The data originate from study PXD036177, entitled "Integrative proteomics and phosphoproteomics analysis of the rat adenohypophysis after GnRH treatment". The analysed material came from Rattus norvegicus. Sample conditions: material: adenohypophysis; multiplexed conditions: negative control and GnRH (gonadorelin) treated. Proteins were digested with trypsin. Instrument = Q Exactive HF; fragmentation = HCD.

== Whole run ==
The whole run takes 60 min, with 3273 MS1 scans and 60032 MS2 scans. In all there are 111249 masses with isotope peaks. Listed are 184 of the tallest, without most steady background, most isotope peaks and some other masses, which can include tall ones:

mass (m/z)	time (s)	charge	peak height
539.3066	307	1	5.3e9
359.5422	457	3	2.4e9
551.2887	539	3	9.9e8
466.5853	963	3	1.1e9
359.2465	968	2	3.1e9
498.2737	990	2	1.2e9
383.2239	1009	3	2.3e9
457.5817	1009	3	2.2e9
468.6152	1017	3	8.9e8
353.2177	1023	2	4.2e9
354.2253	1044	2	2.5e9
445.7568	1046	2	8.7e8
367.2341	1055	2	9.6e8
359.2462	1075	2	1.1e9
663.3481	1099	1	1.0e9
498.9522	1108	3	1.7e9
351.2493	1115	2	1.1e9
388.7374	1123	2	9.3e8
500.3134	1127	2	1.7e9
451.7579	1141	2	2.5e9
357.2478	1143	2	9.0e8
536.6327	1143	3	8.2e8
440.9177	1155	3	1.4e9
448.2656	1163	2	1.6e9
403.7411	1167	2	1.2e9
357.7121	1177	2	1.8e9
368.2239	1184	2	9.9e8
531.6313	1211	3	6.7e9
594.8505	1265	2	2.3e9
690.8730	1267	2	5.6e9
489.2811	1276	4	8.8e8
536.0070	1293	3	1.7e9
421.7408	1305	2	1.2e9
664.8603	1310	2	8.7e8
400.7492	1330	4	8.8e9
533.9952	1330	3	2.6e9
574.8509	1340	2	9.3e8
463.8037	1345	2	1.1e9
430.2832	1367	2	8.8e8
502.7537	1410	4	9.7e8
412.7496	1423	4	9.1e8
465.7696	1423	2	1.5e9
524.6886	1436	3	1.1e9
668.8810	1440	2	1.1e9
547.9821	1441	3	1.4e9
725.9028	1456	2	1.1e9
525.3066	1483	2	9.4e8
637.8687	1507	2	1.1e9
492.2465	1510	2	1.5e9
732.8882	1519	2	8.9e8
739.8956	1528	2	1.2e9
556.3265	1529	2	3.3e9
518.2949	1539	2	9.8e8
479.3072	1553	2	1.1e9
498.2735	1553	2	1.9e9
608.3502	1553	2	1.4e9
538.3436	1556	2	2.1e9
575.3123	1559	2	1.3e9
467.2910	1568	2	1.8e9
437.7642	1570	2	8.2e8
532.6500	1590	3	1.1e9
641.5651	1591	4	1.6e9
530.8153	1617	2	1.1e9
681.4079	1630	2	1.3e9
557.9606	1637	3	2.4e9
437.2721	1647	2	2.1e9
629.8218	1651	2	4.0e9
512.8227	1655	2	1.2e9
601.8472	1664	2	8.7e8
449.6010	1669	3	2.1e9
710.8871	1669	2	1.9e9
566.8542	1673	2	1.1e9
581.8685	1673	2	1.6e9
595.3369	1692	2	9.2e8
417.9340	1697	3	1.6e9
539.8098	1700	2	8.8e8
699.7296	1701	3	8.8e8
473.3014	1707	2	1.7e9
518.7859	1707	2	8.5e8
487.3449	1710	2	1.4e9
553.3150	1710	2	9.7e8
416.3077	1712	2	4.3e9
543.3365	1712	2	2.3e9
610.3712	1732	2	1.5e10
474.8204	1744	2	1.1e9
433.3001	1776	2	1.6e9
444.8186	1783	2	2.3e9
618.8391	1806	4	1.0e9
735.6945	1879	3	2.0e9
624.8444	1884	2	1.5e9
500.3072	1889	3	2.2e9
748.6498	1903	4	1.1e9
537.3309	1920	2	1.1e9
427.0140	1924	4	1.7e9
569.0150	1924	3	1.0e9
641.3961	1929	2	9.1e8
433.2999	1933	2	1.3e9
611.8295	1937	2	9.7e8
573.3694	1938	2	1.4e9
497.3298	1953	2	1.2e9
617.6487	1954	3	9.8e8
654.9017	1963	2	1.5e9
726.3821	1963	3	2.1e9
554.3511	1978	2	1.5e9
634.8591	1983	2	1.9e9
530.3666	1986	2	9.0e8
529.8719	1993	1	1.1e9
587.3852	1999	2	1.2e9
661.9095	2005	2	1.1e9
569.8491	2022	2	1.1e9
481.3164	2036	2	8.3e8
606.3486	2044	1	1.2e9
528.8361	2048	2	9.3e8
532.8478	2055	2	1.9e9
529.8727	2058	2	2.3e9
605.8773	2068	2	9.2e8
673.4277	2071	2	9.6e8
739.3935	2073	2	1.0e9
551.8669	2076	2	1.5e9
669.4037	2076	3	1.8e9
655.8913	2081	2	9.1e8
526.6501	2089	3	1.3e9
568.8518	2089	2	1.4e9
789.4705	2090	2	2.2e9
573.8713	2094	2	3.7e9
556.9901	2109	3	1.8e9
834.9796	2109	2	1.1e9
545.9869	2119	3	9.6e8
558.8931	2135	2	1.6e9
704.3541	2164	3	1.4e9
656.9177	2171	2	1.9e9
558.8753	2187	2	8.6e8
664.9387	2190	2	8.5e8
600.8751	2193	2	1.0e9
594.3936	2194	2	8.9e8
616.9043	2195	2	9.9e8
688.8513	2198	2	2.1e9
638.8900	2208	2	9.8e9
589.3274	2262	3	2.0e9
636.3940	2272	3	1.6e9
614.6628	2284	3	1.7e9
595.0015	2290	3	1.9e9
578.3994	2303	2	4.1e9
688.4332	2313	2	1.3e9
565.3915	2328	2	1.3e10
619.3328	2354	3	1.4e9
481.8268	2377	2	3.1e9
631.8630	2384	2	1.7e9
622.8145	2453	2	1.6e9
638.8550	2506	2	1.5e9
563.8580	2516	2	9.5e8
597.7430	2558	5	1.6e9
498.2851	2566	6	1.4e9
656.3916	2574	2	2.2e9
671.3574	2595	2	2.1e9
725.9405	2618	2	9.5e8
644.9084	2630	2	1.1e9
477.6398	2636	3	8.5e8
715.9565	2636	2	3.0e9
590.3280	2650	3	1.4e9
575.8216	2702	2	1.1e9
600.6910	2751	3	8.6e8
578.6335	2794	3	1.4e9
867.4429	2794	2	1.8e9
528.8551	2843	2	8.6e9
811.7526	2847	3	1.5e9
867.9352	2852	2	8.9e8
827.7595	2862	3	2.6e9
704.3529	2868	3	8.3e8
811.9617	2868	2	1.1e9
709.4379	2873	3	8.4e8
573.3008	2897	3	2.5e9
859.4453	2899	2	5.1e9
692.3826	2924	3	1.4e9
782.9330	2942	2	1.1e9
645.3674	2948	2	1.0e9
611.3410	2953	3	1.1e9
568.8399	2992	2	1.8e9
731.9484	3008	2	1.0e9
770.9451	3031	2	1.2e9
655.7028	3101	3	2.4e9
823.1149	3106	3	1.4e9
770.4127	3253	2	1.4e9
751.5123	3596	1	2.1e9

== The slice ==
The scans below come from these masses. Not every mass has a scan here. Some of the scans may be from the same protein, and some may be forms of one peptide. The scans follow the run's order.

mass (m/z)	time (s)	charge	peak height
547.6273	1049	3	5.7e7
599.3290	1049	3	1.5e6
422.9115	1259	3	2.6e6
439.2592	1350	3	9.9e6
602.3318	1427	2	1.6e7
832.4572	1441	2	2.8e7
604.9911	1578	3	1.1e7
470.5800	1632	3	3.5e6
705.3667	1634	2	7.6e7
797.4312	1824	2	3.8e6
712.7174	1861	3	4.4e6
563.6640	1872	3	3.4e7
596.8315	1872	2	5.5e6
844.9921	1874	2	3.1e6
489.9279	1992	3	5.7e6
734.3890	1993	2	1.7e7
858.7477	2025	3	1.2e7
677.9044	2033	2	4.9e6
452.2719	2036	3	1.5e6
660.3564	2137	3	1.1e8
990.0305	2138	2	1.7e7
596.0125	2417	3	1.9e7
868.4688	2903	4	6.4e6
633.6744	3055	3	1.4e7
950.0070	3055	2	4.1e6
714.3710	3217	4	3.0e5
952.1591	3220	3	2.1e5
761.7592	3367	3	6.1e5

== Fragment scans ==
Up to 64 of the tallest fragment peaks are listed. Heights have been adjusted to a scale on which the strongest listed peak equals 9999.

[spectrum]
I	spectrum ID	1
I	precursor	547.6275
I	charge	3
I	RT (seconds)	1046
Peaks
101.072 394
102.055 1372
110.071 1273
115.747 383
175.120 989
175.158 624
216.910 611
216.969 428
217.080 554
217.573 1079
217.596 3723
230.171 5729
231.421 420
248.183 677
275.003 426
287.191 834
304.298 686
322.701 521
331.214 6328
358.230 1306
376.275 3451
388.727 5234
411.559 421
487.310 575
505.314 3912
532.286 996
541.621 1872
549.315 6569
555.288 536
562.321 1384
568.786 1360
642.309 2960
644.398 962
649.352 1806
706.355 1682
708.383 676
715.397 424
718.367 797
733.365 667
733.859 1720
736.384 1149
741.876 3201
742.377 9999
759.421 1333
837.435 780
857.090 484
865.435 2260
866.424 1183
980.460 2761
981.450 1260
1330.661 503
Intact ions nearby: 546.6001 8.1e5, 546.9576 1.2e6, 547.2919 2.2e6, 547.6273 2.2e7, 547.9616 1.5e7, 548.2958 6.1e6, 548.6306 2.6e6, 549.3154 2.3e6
Ions assigned: y(1) 376.275, y(2) 505.314, y(3) 2+ 331.214, y(4) 2+ 388.727, b(1) 287.191, b(2) 358.230, b(4) 562.321, b(5) 649.352, b(6) 736.384, b(7) 865.435, b(8) 980.460, b(9) 2+ 568.786, y(2)-H2O 487.310, y(3)-NH3 644.398, y(3)-NH3 2+ 322.701, y(4)-NH3 759.421, b(6)-H2O 718.367, a(7) 837.435, parent-H2O 3+ 541.621, internal SE 217.080, imm(E) 102.055, whole tag 230.171
Best candidate: [TMT6plex]-GAFGSSEDREK[TMT6plex]
Posterior probability: 99%
Source protein: Tapasin-related protein (Tapbpl, A6ILT2)

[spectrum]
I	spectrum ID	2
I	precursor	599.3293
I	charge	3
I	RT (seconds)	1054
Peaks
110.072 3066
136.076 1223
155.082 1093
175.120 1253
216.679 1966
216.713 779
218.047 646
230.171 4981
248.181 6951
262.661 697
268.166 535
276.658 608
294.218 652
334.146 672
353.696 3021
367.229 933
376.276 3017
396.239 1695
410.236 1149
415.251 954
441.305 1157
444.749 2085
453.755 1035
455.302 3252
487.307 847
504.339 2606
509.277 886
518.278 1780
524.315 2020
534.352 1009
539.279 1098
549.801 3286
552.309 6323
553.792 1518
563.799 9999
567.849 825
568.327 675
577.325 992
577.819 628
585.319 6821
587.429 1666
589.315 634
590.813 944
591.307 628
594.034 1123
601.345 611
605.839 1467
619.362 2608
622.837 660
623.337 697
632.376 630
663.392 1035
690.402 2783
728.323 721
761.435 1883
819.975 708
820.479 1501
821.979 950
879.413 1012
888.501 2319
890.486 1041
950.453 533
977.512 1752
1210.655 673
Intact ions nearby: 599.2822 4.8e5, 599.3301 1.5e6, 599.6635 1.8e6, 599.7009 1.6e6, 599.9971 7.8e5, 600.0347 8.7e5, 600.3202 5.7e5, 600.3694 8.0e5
Ions assigned: y(1) 376.276, y(2) 504.339, y(3) 619.362, y(4) 690.402, y(5) 761.435, y(6) 890.486, y(7) 977.512, y(10) 2+ 622.837, b(2) 415.251, b(3) 552.309, b(3) 2+ 276.658, b(5) 2+ 353.696, b(6) 2+ 410.236, b(7) 2+ 453.755, b(8) 2+ 518.278, b(9) 2+ 553.792, b(10) 2+ 589.315, y(2)-NH3 487.307, y(3)-H2O 601.345, b(7)-H2O 888.501, b(7)-H2O 2+ 444.749, b(8)-H2O 2+ 509.277, a(3) 524.315, internal PGL 268.166, imm(H) 110.072, whole tag 230.171, y(10) 2+ 13C 623.337
Best candidate: [TMT6plex]-QGHPGLSEAADQK[TMT6plex]
Posterior probability: 99%
Source protein: non-specific serine/threonine protein kinase (Mast4, A0ABK0M1X8)

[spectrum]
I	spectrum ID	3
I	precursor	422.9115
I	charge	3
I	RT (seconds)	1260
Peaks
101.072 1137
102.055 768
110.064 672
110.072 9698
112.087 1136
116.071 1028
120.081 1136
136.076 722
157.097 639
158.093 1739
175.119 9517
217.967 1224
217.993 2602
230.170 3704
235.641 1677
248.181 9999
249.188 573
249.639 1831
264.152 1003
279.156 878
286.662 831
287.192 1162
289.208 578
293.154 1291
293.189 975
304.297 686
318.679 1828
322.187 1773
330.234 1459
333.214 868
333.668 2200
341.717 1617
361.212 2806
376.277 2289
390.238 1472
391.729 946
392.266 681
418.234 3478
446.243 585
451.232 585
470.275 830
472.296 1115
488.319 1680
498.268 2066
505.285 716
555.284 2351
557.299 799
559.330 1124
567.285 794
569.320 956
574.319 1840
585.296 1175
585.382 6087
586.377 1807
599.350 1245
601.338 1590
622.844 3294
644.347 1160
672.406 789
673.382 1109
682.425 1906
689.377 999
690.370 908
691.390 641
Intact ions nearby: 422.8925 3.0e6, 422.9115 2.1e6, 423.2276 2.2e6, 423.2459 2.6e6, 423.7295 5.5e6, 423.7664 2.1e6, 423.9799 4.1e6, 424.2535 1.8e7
Ions assigned: y(1) 175.119, y(4) 488.319, y(5) 2+ 293.189, y(6) 682.425, y(6) 2+ 341.717, b(1) 361.212, b(2) 498.268, b(2) 2+ 249.639, b(3) 585.296, b(3) 2+ 293.154, y(1)-NH3 158.093, b(3)-H2O 567.285, a(1) 333.214, a(2) 470.275, a(3) 557.299, imm(H) 110.072, imm(R-NH3) 112.087, whole tag 230.170
Best candidate: [TMT6plex]-MHSPPTIVR
Posterior probability: 99%
Source protein: non-specific serine/threonine protein kinase (Mast4, A0ABK0M1X8)

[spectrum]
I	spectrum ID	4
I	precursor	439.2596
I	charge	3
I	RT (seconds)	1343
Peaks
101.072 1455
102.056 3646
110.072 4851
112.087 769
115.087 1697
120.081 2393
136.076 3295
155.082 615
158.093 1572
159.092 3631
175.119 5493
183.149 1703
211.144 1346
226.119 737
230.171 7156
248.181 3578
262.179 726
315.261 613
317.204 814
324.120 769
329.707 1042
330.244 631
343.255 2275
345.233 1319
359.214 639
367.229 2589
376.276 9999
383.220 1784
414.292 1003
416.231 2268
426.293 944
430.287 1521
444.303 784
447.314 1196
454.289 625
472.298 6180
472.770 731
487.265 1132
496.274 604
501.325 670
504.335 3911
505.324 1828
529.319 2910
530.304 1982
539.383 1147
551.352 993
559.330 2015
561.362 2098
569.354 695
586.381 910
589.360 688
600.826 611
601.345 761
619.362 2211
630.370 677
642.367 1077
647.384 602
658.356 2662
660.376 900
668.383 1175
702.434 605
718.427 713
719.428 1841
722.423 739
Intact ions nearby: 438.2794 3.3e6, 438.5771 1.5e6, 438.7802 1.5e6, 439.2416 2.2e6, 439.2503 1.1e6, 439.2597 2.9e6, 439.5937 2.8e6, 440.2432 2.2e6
Ions assigned: y(1) 376.276, y(2) 447.314, y(3) 504.335, y(4) 619.362, y(7) 2+ 487.265, b(1) 343.255, b(2) 472.298, b(3) 569.354, y(2)-NH3 430.287, b(2)-H2O 454.289, a(1) 315.261, a(2) 444.303, imm(Q) 101.072, imm(E) 102.056, whole tag 230.171
Best candidate: [TMT6plex]-LEPQDGAK[TMT6plex]
Posterior probability: 99%
Source protein: Endoplasmic reticulum metallopeptidase 1 (Ermp1, Q6UPR8)

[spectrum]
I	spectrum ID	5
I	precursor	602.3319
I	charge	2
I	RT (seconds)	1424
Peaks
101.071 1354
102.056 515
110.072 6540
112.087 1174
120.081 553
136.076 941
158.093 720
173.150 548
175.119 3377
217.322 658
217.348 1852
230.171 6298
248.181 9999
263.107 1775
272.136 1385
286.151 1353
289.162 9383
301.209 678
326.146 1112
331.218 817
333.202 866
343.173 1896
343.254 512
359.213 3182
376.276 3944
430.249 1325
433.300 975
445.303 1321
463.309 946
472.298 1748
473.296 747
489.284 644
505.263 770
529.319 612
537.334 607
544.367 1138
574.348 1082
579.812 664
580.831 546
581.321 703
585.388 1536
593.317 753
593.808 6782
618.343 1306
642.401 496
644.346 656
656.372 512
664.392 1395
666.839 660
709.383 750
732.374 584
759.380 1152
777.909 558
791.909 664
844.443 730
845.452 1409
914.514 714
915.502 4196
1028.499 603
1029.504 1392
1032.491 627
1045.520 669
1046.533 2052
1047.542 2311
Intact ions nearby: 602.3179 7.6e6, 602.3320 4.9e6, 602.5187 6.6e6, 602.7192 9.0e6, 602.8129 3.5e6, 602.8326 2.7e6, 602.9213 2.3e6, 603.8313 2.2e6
Ions assigned: y(1) 175.119, y(2) 289.162, y(7) 732.374, y(8) 845.452, b(1) 359.213, b(2) 472.298, b(3) 585.388, b(4) 642.401, b(7) 915.502, y(1)-NH3 158.093, y(2)-NH3 272.136, a(1) 331.218, imm(E) 102.056, imm(R-NH3) 112.087, whole tag 230.171
Best candidate: [TMT6plex]-ELLGTGDNR
Posterior probability: 99%
Source protein: Proenkephalin-A (Penk, P04094)

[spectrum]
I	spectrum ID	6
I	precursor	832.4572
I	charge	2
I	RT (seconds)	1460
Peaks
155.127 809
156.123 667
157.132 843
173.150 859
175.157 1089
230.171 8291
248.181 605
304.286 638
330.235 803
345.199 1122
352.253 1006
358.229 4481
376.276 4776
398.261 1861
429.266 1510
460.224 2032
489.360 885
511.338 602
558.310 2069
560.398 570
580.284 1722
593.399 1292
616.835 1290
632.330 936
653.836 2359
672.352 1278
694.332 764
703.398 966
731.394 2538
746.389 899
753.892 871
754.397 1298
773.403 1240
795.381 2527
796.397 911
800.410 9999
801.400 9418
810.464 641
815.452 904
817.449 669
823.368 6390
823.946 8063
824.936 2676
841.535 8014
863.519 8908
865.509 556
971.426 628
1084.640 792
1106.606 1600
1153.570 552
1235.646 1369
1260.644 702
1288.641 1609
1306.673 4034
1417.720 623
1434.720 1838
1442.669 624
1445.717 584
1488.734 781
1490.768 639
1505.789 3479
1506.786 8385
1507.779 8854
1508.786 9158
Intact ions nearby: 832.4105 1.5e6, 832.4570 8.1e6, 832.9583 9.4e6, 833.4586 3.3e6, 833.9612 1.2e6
Ions assigned: y(1) 376.276, y(7) 1106.606, y(8) 1235.646, y(9) 1306.673, b(1) 358.229, b(2) 429.266, b(3) 558.310, b(9) 1288.641, a(1) 330.235, a(9) 1260.644, parent-NH3 2+ 823.946, whole tag 230.171
Best candidate: [TMT6plex]-QAETDWLNTK[TMT6plex]
Posterior probability: 30%
Not ruled out: another sequence or form 70%
Source protein: RCG47050 (rCG_47050, A6MGR8), if the peptide is right

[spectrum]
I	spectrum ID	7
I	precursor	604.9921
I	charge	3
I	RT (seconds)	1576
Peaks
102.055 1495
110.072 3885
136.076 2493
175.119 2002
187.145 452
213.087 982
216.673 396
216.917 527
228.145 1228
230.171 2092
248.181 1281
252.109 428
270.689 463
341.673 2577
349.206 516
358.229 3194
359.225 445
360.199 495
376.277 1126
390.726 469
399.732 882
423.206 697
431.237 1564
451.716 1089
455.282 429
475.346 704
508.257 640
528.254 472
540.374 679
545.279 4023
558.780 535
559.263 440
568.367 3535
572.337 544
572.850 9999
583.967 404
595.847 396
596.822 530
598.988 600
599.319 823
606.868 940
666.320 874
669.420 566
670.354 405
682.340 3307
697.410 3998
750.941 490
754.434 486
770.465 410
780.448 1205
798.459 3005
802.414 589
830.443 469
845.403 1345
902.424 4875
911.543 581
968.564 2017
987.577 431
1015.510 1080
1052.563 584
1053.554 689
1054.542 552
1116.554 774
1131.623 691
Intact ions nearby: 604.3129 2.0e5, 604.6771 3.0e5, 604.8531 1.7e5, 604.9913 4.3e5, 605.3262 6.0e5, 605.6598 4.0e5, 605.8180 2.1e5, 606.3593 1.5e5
Ions assigned: y(1) 175.119, y(3) 360.199, y(4) 431.237, y(5) 545.279, y(6) 682.340, y(6) 2+ 341.673, y(7) 845.403, y(7) 2+ 423.206, y(8) 902.424, y(8) 2+ 451.716, y(9) 1015.510, y(9) 2+ 508.257, y(10) 1116.554, y(10) 2+ 558.780, b(2) 358.229, b(3) 455.282, b(4) 568.367, b(5) 697.410, b(6) 798.459, b(7) 911.543, b(8) 968.564, b(9) 1131.623, y(5)-NH3 528.254, b(6)-H2O 780.448, a(4) 540.374, a(6) 770.465, parent-H2O 3+ 598.988, parent-NH3 3+ 599.319, internal HN 252.109, imm(E) 102.055, imm(H) 110.072, imm(Y) 136.076, whole tag 230.171
Best candidate: [TMT6plex]-GAPIETLGYHNAANR
Posterior probability: 99%
Source protein: Regulation of nuclear pre-mRNA domain containing 2 (Rprd2, A0A0G2JTD1)

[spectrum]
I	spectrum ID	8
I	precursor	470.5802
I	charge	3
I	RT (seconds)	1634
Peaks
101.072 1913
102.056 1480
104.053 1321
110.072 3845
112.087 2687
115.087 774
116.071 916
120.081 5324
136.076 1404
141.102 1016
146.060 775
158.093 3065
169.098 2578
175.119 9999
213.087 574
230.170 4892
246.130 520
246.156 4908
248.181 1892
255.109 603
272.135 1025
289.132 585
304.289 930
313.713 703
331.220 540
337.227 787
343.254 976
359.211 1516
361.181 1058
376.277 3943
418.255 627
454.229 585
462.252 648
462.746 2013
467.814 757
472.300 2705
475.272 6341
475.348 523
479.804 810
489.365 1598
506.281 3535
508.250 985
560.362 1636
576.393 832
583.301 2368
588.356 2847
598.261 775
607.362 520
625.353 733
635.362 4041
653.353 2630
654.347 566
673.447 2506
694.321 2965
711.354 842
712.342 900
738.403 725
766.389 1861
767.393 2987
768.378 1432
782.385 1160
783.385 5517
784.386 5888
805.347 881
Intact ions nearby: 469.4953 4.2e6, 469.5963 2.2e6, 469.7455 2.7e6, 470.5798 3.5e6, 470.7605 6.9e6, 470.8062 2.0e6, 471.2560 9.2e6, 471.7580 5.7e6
Ions assigned: y(1) 175.119, y(2) 246.156, y(3) 361.181, y(4) 508.250, y(6) 694.321, b(1) 331.220, b(2) 418.255, b(3) 475.272, b(4) 588.356, y(1)-NH3 158.093, y(7)-NH3 805.347, a(4) 560.362, imm(Q) 101.072, imm(E) 102.056, imm(R-NH3) 112.087, imm(F) 120.081, whole tag 230.170
Best candidate: [TMT6plex]-TSGLQGEFDAR
Posterior probability: 99%
Source protein: Endoplasmic reticulum metallopeptidase 1 (Ermp1, Q6UPR8)

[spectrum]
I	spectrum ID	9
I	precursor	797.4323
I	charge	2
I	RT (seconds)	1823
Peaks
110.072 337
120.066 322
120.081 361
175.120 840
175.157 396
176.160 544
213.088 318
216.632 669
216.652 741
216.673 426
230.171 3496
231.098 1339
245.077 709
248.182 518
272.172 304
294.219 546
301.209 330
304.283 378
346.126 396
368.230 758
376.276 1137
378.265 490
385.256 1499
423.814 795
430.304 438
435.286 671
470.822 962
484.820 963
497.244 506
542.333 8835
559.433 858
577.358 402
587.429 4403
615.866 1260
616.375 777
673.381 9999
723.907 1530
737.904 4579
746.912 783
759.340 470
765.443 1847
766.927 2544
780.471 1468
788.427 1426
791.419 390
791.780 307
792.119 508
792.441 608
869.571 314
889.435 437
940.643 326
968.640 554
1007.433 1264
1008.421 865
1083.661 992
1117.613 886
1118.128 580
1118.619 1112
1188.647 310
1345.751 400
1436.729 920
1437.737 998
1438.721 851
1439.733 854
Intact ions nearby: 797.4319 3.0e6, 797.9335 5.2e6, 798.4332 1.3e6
Ions assigned: y(1) 120.066, y(10) 1007.433, b(1) 587.429, b(5) 869.571, b(5) 2+ 435.286, b(6) 968.640, b(6) 2+ 484.820, b(7) 1083.661, b(7) 2+ 542.333, b(8) 2+ 615.866, b(9) 1345.751, b(9) 2+ 673.381, b(10) 2+ 737.904, y(2)-H2O 231.098, y(3)-H2O 346.126, a(1) 559.433, a(6) 940.643, parent-H2O 2+ 788.427, internal DE 245.077, imm(F) 120.081, whole tag 230.171
Best candidate: [TMT6plex]-K[TMT6plex]PAGGVDFDET
Posterior probability: 99%
Source protein: PAXX, non-homologous end joining factor (Paxx, A0A0G2QC22)

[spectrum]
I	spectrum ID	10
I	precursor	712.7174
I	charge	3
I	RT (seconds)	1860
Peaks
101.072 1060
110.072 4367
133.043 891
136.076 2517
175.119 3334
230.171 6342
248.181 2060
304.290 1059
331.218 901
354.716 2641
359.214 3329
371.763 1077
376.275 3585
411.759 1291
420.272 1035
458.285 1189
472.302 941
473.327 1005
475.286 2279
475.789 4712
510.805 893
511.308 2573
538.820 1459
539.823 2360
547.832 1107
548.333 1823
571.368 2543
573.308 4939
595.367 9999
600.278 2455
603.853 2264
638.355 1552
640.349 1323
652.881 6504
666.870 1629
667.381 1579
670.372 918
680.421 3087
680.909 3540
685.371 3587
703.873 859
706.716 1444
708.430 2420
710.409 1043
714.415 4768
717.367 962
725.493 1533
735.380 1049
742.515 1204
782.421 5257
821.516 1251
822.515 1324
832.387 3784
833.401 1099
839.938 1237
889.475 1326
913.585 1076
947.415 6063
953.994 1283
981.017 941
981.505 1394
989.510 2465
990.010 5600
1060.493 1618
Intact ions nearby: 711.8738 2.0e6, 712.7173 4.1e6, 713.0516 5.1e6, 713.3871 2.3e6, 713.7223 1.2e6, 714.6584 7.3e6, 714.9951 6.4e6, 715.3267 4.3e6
Ions assigned: y(1) 175.119, y(4) 742.515, y(4) 2+ 371.763, y(6) 913.585, y(7) 2+ 538.820, y(8) 2+ 595.367, y(9) 2+ 652.881, y(12) 2+ 782.421, y(13) 2+ 839.938, y(14) 2+ 889.475, b(1) 359.214, b(2) 458.285, b(3) 573.308, b(5) 717.367, b(6) 832.387, b(7) 947.415, b(8) 1060.493, b(14) 2+ 981.505, y(4)-NH3 725.493, y(5)-NH3 2+ 420.272, a(1) 331.218, parent-H2O 3+ 706.716, imm(Y) 136.076, whole tag 230.171
Best candidate: [TMT6plex]-EVDSGN[Deamidated]DIYGNPIK[TMT6plex]R
Posterior probability: 99%
Source protein: Metalloproteinase inhibitor 2 (Timp2, P30121)

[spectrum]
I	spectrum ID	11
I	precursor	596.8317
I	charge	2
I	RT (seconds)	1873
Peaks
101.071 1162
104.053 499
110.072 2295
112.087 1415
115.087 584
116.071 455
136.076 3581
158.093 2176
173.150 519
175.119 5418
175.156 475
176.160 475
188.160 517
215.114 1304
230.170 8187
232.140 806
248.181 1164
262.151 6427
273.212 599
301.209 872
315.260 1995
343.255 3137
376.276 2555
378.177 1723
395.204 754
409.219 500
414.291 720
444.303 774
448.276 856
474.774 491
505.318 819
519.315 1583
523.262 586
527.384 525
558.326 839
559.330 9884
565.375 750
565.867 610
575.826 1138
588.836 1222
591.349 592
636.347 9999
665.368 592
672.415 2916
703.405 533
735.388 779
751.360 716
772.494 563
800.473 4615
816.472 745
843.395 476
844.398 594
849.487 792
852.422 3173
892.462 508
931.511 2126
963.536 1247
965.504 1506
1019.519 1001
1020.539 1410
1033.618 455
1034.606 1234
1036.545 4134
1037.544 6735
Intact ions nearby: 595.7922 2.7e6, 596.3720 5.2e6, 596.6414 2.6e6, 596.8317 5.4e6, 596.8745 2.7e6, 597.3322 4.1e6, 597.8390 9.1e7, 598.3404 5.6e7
Ions assigned: y(1) 175.119, y(2) 262.151, y(8) 892.462, b(1) 301.209, b(2) 448.276, b(3) 519.315, b(5) 703.405, b(7) 931.511, y(1)-NH3 158.093, a(1) 273.212, imm(R-NH3) 112.087, whole tag 230.170
Best candidate: [TMT6plex]-AFAPSLDSR
Posterior probability: 99%
Source protein: Dynein 2 intermediate chain 1 (Dync2i1, A0A0G2K1X3)

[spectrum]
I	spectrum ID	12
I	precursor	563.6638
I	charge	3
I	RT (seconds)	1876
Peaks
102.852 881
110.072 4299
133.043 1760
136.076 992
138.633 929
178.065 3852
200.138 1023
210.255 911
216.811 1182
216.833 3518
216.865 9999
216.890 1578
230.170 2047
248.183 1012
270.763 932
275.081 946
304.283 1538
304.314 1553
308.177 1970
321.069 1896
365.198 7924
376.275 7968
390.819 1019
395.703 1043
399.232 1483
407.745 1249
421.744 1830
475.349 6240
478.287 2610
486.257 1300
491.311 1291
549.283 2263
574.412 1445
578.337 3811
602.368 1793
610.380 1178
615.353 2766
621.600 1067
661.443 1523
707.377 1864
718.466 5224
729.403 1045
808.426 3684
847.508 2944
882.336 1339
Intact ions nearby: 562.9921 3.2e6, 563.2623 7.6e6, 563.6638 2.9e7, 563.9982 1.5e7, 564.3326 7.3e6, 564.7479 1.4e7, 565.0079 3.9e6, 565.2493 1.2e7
Ions assigned: y(1) 376.275, y(2) 475.349, y(3) 574.412, y(4) 661.443, y(5) 718.466, y(6) 847.508, b(2) 478.287, b(3) 615.353, b(3) 2+ 308.177, b(4) 2+ 365.198, b(5) 2+ 421.744, b(6) 2+ 486.257, b(8)-H2O 2+ 549.283, imm(H) 110.072, whole tag 230.170
Best candidate: [TMT6plex]-TFHNLEGSVVK[TMT6plex]
Posterior probability: 99%
Source protein: Endoplasmic reticulum metallopeptidase 1 (Ermp1, Q6UPR8)

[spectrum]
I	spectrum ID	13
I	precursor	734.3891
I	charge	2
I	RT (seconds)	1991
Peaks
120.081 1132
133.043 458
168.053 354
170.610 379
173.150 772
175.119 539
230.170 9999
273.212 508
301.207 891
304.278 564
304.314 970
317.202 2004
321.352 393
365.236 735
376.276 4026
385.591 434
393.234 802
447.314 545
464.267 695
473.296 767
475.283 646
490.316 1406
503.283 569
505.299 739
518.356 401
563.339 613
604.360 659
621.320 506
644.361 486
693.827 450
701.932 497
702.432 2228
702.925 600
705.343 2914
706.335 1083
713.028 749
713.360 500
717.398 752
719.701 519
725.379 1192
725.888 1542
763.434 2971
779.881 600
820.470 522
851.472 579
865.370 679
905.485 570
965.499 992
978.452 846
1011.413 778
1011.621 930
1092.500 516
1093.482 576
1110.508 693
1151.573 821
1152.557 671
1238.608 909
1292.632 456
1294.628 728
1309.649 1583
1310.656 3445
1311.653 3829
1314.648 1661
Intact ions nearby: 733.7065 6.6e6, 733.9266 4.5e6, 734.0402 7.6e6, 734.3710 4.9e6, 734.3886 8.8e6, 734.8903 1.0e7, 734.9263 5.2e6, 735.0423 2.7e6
Ions assigned: y(1) 376.276, y(2) 490.316, y(4) 763.434, y(6) 965.499, y(7) 1151.573, b(1) 317.202, b(2) 503.283, b(4) 705.343, b(5) 865.370, b(6) 978.452, b(7) 1092.500, y(2)-NH3 473.296, a(2) 475.283, parent-H2O 2+ 725.379, imm(C(cam)) 133.043, whole tag 230.170, parent-H2O 2+ 13C 725.888
Best candidate: [TMT6plex]-SWSDC[Carbamidomethyl]LNK[TMT6plex]
Posterior probability: 99%
Source protein: FACT complex subunit (Supt16h, D4A4J0)

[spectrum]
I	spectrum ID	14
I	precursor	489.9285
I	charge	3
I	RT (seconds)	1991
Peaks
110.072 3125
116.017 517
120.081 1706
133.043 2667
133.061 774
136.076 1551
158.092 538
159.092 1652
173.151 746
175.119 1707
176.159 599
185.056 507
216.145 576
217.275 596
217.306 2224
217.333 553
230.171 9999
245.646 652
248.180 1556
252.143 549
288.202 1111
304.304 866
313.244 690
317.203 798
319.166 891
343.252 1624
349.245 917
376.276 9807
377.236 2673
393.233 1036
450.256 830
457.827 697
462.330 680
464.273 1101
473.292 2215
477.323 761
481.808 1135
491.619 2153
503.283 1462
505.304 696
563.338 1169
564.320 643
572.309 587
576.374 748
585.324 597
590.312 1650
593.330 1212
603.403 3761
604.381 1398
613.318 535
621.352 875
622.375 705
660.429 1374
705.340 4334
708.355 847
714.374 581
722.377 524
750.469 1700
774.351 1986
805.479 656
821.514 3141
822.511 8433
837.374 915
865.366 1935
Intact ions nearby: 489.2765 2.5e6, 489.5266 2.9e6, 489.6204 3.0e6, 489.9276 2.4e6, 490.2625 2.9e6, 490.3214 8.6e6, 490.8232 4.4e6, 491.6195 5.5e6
The same neutral mass as scan 13, at another charge and at about the same time. Shared peaks include that scan's b(1), b(2), b(4), b(5) and y(1).
Ions assigned: y(1) 376.276, y(3) 603.403, b(1) 317.203, b(2) 503.283, b(3) 590.312, b(4) 705.340, b(5) 865.366, y(2)-NH3 473.292, b(3)-H2O 572.309, a(5) 837.374, imm(C(cam)) 133.043, imm(W) 159.092, whole tag 230.171
Best candidate: [TMT6plex]-SWSDC[Carbamidomethyl]LNK[TMT6plex]
Posterior probability: 98%
Source protein: FACT complex subunit (Supt16h, D4A4J0)

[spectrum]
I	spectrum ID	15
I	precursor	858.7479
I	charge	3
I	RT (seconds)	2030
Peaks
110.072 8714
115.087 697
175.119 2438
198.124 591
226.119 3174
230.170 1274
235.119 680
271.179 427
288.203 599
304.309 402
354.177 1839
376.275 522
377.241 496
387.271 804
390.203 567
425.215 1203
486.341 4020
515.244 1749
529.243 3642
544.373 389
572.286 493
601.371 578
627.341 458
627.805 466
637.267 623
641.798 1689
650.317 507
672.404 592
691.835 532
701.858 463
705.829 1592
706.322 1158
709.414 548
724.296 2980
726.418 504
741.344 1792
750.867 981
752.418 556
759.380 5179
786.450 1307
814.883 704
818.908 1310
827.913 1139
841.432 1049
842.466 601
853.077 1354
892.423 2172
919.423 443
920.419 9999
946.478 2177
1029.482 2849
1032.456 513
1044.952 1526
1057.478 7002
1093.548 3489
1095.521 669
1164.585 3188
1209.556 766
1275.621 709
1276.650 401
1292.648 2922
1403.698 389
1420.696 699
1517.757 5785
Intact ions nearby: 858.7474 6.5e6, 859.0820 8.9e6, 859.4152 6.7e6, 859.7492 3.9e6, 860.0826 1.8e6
Ions assigned: y(1) 175.119, y(2) 288.203, y(3) 387.271, y(4) 486.341, y(5) 601.371, y(6) 672.404, y(7) 786.450, y(8) 946.478, y(9) 1093.548, y(10) 1164.585, y(11) 1292.648, y(12) 1420.696, y(13) 1517.757, y(13) 2+ 759.380, y(14) 2+ 827.913, b(1) 390.203, b(3) 637.267, b(4) 724.296, b(6) 920.419, b(7) 1057.478, b(7) 2+ 529.243, b(9) 2+ 641.798, b(10) 2+ 705.829, b(11) 2+ 741.344, b(12) 2+ 814.883, b(16) 2+ 1044.952, y(2)-NH3 271.179, y(11)-NH3 1275.621, y(13)-NH3 2+ 750.867, y(14)-H2O 2+ 818.908, a(6) 892.423, a(7) 1029.482, parent-NH3 3+ 853.077, internal PQ-CO 198.124, internal PQ 226.119, internal HP 235.119, internal PQQ 354.177, internal PQQA 425.215, internal PQQAF 572.286, imm(H) 110.072, whole tag 230.170
Best candidate: [TMT6plex]-C[Carbamidomethyl]SC[Carbamidomethyl]SPVHPQQAFC[Carbamidomethyl]NADVVIR
Posterior probability: 99%
Source protein: Metalloproteinase inhibitor 2 (Timp2, P30121)

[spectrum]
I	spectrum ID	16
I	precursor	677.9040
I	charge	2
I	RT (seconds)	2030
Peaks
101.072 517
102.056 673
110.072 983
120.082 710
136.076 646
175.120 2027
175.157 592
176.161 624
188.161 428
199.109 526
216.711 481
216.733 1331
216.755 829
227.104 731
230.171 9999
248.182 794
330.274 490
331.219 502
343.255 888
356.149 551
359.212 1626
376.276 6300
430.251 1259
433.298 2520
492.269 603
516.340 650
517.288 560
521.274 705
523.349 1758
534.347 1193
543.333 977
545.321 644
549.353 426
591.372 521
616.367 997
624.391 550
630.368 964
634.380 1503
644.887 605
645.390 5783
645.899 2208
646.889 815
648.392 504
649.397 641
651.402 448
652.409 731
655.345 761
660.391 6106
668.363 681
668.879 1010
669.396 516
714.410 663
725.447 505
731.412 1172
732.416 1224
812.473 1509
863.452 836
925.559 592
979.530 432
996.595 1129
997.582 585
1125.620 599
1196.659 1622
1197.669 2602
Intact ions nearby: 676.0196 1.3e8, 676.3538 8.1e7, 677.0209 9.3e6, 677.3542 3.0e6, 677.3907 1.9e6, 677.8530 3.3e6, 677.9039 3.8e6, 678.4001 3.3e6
Ions assigned: y(1) 376.276, y(2) 523.349, y(3) 624.391, y(4) 725.447, y(5) 812.473, y(6) 925.559, y(7) 996.595, b(1) 359.212, b(2) 430.251, b(3) 543.333, b(4) 630.368, b(5) 731.412, b(7) 979.530, a(1) 331.219, parent-NH3 2+ 669.396, imm(E) 102.056, imm(F) 120.082, whole tag 230.171
Best candidate: [TMT6plex]-EALSTTFK[TMT6plex]
Posterior probability: 99%
Source protein: Regulation of nuclear pre-mRNA domain containing 2 (Rprd2, A0A0G2JTD1)

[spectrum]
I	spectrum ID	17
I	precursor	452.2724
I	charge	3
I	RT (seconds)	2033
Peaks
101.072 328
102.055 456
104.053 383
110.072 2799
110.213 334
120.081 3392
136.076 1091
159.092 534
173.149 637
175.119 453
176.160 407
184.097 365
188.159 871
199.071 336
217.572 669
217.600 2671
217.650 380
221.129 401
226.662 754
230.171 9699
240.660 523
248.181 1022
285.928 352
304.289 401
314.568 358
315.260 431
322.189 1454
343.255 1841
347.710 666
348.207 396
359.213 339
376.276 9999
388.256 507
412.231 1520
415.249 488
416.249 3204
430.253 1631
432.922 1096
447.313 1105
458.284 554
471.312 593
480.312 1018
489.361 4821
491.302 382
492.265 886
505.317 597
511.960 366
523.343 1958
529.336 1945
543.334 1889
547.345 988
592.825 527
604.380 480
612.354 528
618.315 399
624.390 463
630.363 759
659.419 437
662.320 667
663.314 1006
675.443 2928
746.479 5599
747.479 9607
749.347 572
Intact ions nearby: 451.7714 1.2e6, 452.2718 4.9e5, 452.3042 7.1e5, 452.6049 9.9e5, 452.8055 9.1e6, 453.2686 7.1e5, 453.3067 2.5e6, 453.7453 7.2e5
Same neutral mass as scan 16, at another charge and at about the same time. The peaks in common include that scan's b(1), b(2), b(3), b(4), y(1), y(2) and y(3).
Ions assigned: y(1) 376.276, y(2) 523.343, y(3) 624.390, b(1) 359.213, b(2) 430.253, b(3) 543.334, b(4) 630.363, b(4)-H2O 612.354, imm(E) 102.055, imm(F) 120.081, whole tag 230.171
Best candidate: [TMT6plex]-EALSTTFK[TMT6plex]
Posterior probability: 99%
Source protein: Regulation of nuclear pre-mRNA domain containing 2 (Rprd2, A0A0G2JTD1)

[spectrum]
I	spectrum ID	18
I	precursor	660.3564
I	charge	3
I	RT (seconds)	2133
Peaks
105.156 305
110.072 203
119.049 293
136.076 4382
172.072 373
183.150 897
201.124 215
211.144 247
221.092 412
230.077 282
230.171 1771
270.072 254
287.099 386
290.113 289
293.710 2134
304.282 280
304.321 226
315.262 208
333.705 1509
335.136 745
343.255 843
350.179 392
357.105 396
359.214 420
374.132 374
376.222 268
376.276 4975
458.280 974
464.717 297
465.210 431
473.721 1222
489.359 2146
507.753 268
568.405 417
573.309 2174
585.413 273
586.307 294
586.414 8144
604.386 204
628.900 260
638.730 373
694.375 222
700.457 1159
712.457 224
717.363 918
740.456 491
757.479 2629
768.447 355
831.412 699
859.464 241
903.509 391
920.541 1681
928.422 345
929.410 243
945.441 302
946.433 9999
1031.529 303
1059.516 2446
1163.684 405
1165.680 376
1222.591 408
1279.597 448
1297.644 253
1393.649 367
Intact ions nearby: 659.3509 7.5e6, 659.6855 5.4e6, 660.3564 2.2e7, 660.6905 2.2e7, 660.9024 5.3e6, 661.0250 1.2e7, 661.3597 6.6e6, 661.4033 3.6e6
Relative to scan 10, the neutral mass is about 157.08 Da lighter. The peaks in common include that scan's b(1), b(2), b(3) and b(5).
Ions assigned: y(1) 376.276, y(2) 489.359, y(3) 586.414, y(3) 2+ 293.710, y(4) 700.457, y(5) 757.479, y(6) 920.541, b(1) 359.214, b(2) 458.280, b(3) 573.309, b(5) 717.363, b(6) 831.412, b(7) 946.433, b(8) 1059.516, b(9) 1222.591, b(10) 1279.597, b(11) 1393.649, y(3)-H2O 568.405, y(5)-NH3 740.456, y(6)-NH3 903.509, b(7)-H2O 928.422, b(7)-NH3 929.410, a(8) 1031.529, internal GN 172.072, internal PI-CO 183.150, internal PI 211.144, internal YG 221.092, internal ND 230.077, internal GND 287.099, internal YGN 335.136, internal DSGN 374.132, imm(Y) 136.076, whole tag 230.171
Best candidate: [TMT6plex]-EVDSGNDIYGNPIK[TMT6plex]
Posterior probability: 99%
Source protein: Metalloproteinase inhibitor 2 (Timp2, P30121)

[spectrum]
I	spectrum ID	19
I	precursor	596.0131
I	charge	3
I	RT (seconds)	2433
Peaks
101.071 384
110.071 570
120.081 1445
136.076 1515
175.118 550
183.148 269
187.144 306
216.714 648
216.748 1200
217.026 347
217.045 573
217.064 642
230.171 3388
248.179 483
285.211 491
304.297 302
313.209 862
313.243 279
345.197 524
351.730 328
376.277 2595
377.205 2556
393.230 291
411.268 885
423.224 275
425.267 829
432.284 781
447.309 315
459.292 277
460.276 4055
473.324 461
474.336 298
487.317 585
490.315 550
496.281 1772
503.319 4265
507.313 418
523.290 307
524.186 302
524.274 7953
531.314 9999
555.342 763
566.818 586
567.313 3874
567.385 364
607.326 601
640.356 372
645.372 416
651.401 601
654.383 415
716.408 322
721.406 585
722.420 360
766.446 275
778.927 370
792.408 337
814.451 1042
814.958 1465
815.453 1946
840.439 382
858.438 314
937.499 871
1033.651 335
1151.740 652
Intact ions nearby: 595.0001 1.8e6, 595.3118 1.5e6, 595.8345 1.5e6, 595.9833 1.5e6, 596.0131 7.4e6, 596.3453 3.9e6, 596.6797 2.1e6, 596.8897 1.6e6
Ions assigned: y(1) 376.277, y(2) 507.313, y(3) 654.383, y(5) 840.439, y(6) 937.499, y(8) 2+ 721.406, b(1) 345.197, b(2) 2+ 351.730, b(3) 2+ 425.267, b(6) 2+ 566.818, b(7) 2+ 640.356, imm(F) 120.081, whole tag 230.171
Best candidate: [TMT6plex]-DK[TMT6plex]FPGEFMK[TMT6plex]
Posterior probability: 90%
Source protein: FACT complex subunit (Supt16h, D4A4J0)

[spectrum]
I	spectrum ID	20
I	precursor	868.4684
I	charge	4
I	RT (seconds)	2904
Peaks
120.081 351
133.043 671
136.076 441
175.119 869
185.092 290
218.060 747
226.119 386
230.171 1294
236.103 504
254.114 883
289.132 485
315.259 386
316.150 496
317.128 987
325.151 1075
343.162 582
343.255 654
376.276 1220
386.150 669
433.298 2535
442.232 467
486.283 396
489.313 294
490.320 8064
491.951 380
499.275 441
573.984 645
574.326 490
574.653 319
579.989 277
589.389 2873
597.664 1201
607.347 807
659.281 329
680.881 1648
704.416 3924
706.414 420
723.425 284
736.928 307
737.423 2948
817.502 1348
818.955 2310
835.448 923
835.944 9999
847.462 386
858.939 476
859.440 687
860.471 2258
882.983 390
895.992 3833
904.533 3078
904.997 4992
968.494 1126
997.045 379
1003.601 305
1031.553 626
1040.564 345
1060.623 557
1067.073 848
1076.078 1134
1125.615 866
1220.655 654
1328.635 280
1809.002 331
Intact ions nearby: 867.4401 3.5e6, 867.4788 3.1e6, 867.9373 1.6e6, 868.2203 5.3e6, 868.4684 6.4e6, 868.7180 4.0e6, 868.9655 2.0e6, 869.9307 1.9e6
Ions assigned: y(1) 376.276, y(2) 433.298, y(3) 490.320, y(4) 589.389, y(5) 704.416, y(6) 817.502, y(7) 904.533, y(8) 1003.601, y(9) 1060.623, y(10) 1220.655, b(3) 499.275, b(5) 2+ 486.283, b(7) 2+ 607.347, b(8) 2+ 680.881, b(9) 2+ 737.423, b(10) 2+ 818.955, b(12) 1809.002, b(12) 2+ 904.997, b(14) 2+ 997.045, b(15) 2+ 1040.564, b(16) 2+ 1076.078, b(17) 2+ 1125.615, b(11)-H2O 2+ 860.471, b(12)-H2O 2+ 895.992, b(15)-H2O 2+ 1031.553, b(16)-H2O 2+ 1067.073, internal PS 185.092, internal C[Carbamidomethyl]G 218.060, internal SLD 316.150, internal VC[Carbamidomethyl]G 317.128, internal APSS 343.162, internal PSSAV 442.232, imm(F) 120.081, imm(C(cam)) 133.043, imm(Y) 136.076, whole tag 230.171
Best candidate: [TMT6plex]-GPDK[TMT6plex]DIEFIYTAPSSAVC[Carbamidomethyl]GVSLDVGGK[TMT6plex] selected as M+1
Posterior probability: 99%
Source protein: Metalloproteinase inhibitor 2 (Timp2, P30121)

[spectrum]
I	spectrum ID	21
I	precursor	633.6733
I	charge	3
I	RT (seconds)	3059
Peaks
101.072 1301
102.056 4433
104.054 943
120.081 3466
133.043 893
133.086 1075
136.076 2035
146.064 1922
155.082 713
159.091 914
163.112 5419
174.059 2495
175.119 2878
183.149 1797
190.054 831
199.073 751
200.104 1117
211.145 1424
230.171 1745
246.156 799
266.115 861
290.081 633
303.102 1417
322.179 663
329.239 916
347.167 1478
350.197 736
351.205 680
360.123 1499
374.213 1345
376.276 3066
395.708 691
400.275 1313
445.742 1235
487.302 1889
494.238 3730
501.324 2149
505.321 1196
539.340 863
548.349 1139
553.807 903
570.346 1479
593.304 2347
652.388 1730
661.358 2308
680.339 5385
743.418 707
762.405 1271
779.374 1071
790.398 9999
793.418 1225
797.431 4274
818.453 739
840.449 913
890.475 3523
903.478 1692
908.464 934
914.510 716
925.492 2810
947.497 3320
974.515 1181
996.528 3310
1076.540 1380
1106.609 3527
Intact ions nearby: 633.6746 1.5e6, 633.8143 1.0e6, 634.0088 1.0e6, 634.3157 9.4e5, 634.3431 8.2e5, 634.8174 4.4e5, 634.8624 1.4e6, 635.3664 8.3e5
Ions assigned: y(1) 175.119, y(2) 246.156, y(3) 374.213, y(4) 487.302, y(6) 797.431, y(7) 925.492, y(8) 996.528, b(2) 400.275, b(3) 501.324, b(4) 661.358, b(5) 790.398, b(6) 903.478, b(7) 974.515, y(7)-NH3 908.464, a(5) 762.405, imm(Q) 101.072, imm(E) 102.056, imm(F) 120.081, imm(C(cam)) 133.043, imm(Y) 136.076, whole tag 230.171
Best candidate: [TMT6plex]-AVTC[Carbamidomethyl]EIAQYFLQAR
Posterior probability: 98%
Source protein: Tapasin-related protein (Tapbpl, A6ILT2)

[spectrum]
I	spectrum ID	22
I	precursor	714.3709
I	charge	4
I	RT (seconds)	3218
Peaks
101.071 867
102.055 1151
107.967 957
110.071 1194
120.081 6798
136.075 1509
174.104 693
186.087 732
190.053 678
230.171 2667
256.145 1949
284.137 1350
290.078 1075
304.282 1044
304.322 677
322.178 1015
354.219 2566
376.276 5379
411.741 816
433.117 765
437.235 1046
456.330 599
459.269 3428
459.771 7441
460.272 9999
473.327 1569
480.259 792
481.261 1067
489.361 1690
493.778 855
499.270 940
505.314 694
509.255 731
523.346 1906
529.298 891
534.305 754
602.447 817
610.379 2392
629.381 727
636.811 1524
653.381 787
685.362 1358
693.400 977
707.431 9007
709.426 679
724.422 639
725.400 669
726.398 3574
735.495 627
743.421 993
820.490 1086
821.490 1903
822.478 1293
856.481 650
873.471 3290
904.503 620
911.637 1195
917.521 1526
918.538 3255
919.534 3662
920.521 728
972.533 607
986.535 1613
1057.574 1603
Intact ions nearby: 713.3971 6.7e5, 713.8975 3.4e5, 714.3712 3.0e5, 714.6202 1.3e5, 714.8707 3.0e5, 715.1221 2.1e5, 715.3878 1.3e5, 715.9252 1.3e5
Ions assigned: y(1) 376.276, y(2) 523.346, y(3) 610.379, y(4) 707.431, y(4) 2+ 354.219, b(3) 499.270, b(5) 726.398, b(6) 873.471, b(7) 986.535, b(8) 1057.574, b(3)-H2O 481.261, imm(Q) 101.071, imm(E) 102.055, imm(F) 120.081, whole tag 230.171
Best candidate: [TMT6plex]-PGDINFLAC[Carbamidomethyl]TLEC[Carbamidomethyl]EGQLPSFK[TMT6plex]
Posterior probability: 90%
Source protein: Proenkephalin-A (Penk, P04094)

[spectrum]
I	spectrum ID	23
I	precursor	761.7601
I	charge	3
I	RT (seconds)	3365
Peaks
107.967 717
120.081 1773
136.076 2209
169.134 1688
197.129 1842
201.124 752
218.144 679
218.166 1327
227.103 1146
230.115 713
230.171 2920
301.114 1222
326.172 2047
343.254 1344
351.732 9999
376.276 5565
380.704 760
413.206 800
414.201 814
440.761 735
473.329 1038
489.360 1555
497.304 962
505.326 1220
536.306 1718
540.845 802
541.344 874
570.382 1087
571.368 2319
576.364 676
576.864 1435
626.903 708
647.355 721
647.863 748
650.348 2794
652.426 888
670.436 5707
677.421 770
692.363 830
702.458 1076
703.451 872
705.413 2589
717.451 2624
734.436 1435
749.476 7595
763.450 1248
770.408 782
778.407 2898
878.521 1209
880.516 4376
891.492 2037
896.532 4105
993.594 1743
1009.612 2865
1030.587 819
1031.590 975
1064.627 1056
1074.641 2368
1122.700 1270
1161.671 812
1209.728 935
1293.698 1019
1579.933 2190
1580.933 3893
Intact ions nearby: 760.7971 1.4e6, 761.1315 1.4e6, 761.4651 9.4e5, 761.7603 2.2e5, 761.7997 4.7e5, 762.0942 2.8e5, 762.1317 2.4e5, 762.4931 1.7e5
Ions assigned: y(1) 376.276, y(2) 536.306, y(3) 650.348, y(4) 778.407, y(5) 891.492, b(1) 343.254, b(3) 570.382, b(4) 717.451, b(5) 880.516, b(6) 993.594, b(7) 1064.627, b(9) 1293.698, internal AND 301.114, internal LAND 414.201, imm(F) 120.081, imm(Y) 136.076, whole tag 230.171
Best candidate: [TMT6plex]-LNLFYLANDVIQNC[Carbamidomethyl]K[TMT6plex]
Posterior probability: 99%
Source protein: Regulation of nuclear pre-mRNA domain containing 2 (Rprd2, A0A0G2JTD1)

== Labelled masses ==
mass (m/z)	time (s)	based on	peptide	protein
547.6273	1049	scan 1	[TMT6plex]-GAFGSSEDREK[TMT6plex]	Tapbpl
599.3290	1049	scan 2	[TMT6plex]-QGHPGLSEAADQK[TMT6plex]	Mast4
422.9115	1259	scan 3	[TMT6plex]-MHSPPTIVR	Mast4
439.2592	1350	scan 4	[TMT6plex]-LEPQDGAK[TMT6plex]	Ermp1
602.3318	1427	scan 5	[TMT6plex]-ELLGTGDNR	Penk
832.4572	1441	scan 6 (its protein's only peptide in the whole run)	[TMT6plex]-QAETDWLNTK[TMT6plex] (only a guess)	RCG47050 (A6MGR8), if the peptide is right (rests on one peptide)
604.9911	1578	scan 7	[TMT6plex]-GAPIETLGYHNAANR	Rprd2
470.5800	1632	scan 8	[TMT6plex]-TSGLQGEFDAR	Ermp1
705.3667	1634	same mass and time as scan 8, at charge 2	[TMT6plex]-TSGLQGEFDAR	Ermp1
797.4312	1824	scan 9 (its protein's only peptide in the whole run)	[TMT6plex]-K[TMT6plex]PAGGVDFDET	Paxx (rests on one peptide)
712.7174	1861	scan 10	[TMT6plex]-EVDSGN[Deamidated]DIYGNPIK[TMT6plex]R	Timp2
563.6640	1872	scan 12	[TMT6plex]-TFHNLEGSVVK[TMT6plex]	Ermp1
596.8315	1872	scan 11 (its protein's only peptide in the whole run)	[TMT6plex]-AFAPSLDSR	Dync2i1 (rests on one peptide)
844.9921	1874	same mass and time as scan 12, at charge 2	[TMT6plex]-TFHNLEGSVVK[TMT6plex]	Ermp1
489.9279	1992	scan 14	[TMT6plex]-SWSDC[Carbamidomethyl]LNK[TMT6plex]	Supt16h
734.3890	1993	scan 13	[TMT6plex]-SWSDC[Carbamidomethyl]LNK[TMT6plex]	Supt16h
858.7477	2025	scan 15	[TMT6plex]-C[Carbamidomethyl]SC[Carbamidomethyl]SPVHPQQAFC[Carbamidomethyl]NADVVIR	Timp2
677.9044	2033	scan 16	[TMT6plex]-EALSTTFK[TMT6plex]	Rprd2
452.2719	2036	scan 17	[TMT6plex]-EALSTTFK[TMT6plex]	Rprd2
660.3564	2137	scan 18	[TMT6plex]-EVDSGNDIYGNPIK[TMT6plex]	Timp2
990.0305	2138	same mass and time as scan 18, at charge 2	[TMT6plex]-EVDSGNDIYGNPIK[TMT6plex]	Timp2
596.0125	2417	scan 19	[TMT6plex]-DK[TMT6plex]FPGEFMK[TMT6plex]	Supt16h
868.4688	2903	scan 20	[TMT6plex]-GPDK[TMT6plex]DIEFIYTAPSSAVC[Carbamidomethyl]GVSLDVGGK[TMT6plex] selected as M+1	Timp2
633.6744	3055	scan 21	[TMT6plex]-AVTC[Carbamidomethyl]EIAQYFLQAR	Tapbpl
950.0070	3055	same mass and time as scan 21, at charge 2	[TMT6plex]-AVTC[Carbamidomethyl]EIAQYFLQAR	Tapbpl
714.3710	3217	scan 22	[TMT6plex]-PGDINFLAC[Carbamidomethyl]TLEC[Carbamidomethyl]EGQLPSFK[TMT6plex]	Penk
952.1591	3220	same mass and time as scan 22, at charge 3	[TMT6plex]-PGDINFLAC[Carbamidomethyl]TLEC[Carbamidomethyl]EGQLPSFK[TMT6plex]	Penk
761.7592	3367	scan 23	[TMT6plex]-LNLFYLANDVIQNC[Carbamidomethyl]K[TMT6plex]	Rprd2

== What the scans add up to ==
- Scans 1 and 21: 2 peptides of Tapasin-related protein (Tapbpl, A6ILT2). These scans cover residues 49-59 and 119-132 of its 446 residues.
- Scans 2 and 3: 2 peptides of non-specific serine/threonine protein kinase (Mast4, A0ABK0M1X8). These scans cover residues 1452-1460 and 2346-2358 of its 2654 residues.
- Scans 4, 8 and 12: 3 peptides of Endoplasmic reticulum metallopeptidase 1 (Ermp1, Q6UPR8). These scans cover residues 94-104, 184-191 and 688-698 of its 898 residues.
- Scans 5 and 22: 2 peptides of Proenkephalin-A (Penk, P04094). These scans cover residues 40-60 and 159-167 of its 269 residues.
- Scans 7, 16, 17 and 23: 3 peptides of Regulation of nuclear pre-mRNA domain containing 2 (Rprd2, A0A0G2JTD1). These scans cover residues 75-89, 143-150 and 1082-1096 of its 1481 residues.
- Scans 10, 15, 18 and 20: 4 peptides of Metalloproteinase inhibitor 2 (Timp2, P30121). These scans cover residues 27-46, 54-68 and 81-107 of its 220 residues.
- Scans 13, 14 and 19: 2 peptides of FACT complex subunit (Supt16h, D4A4J0). These scans cover residues 140-156 of its 1047 residues.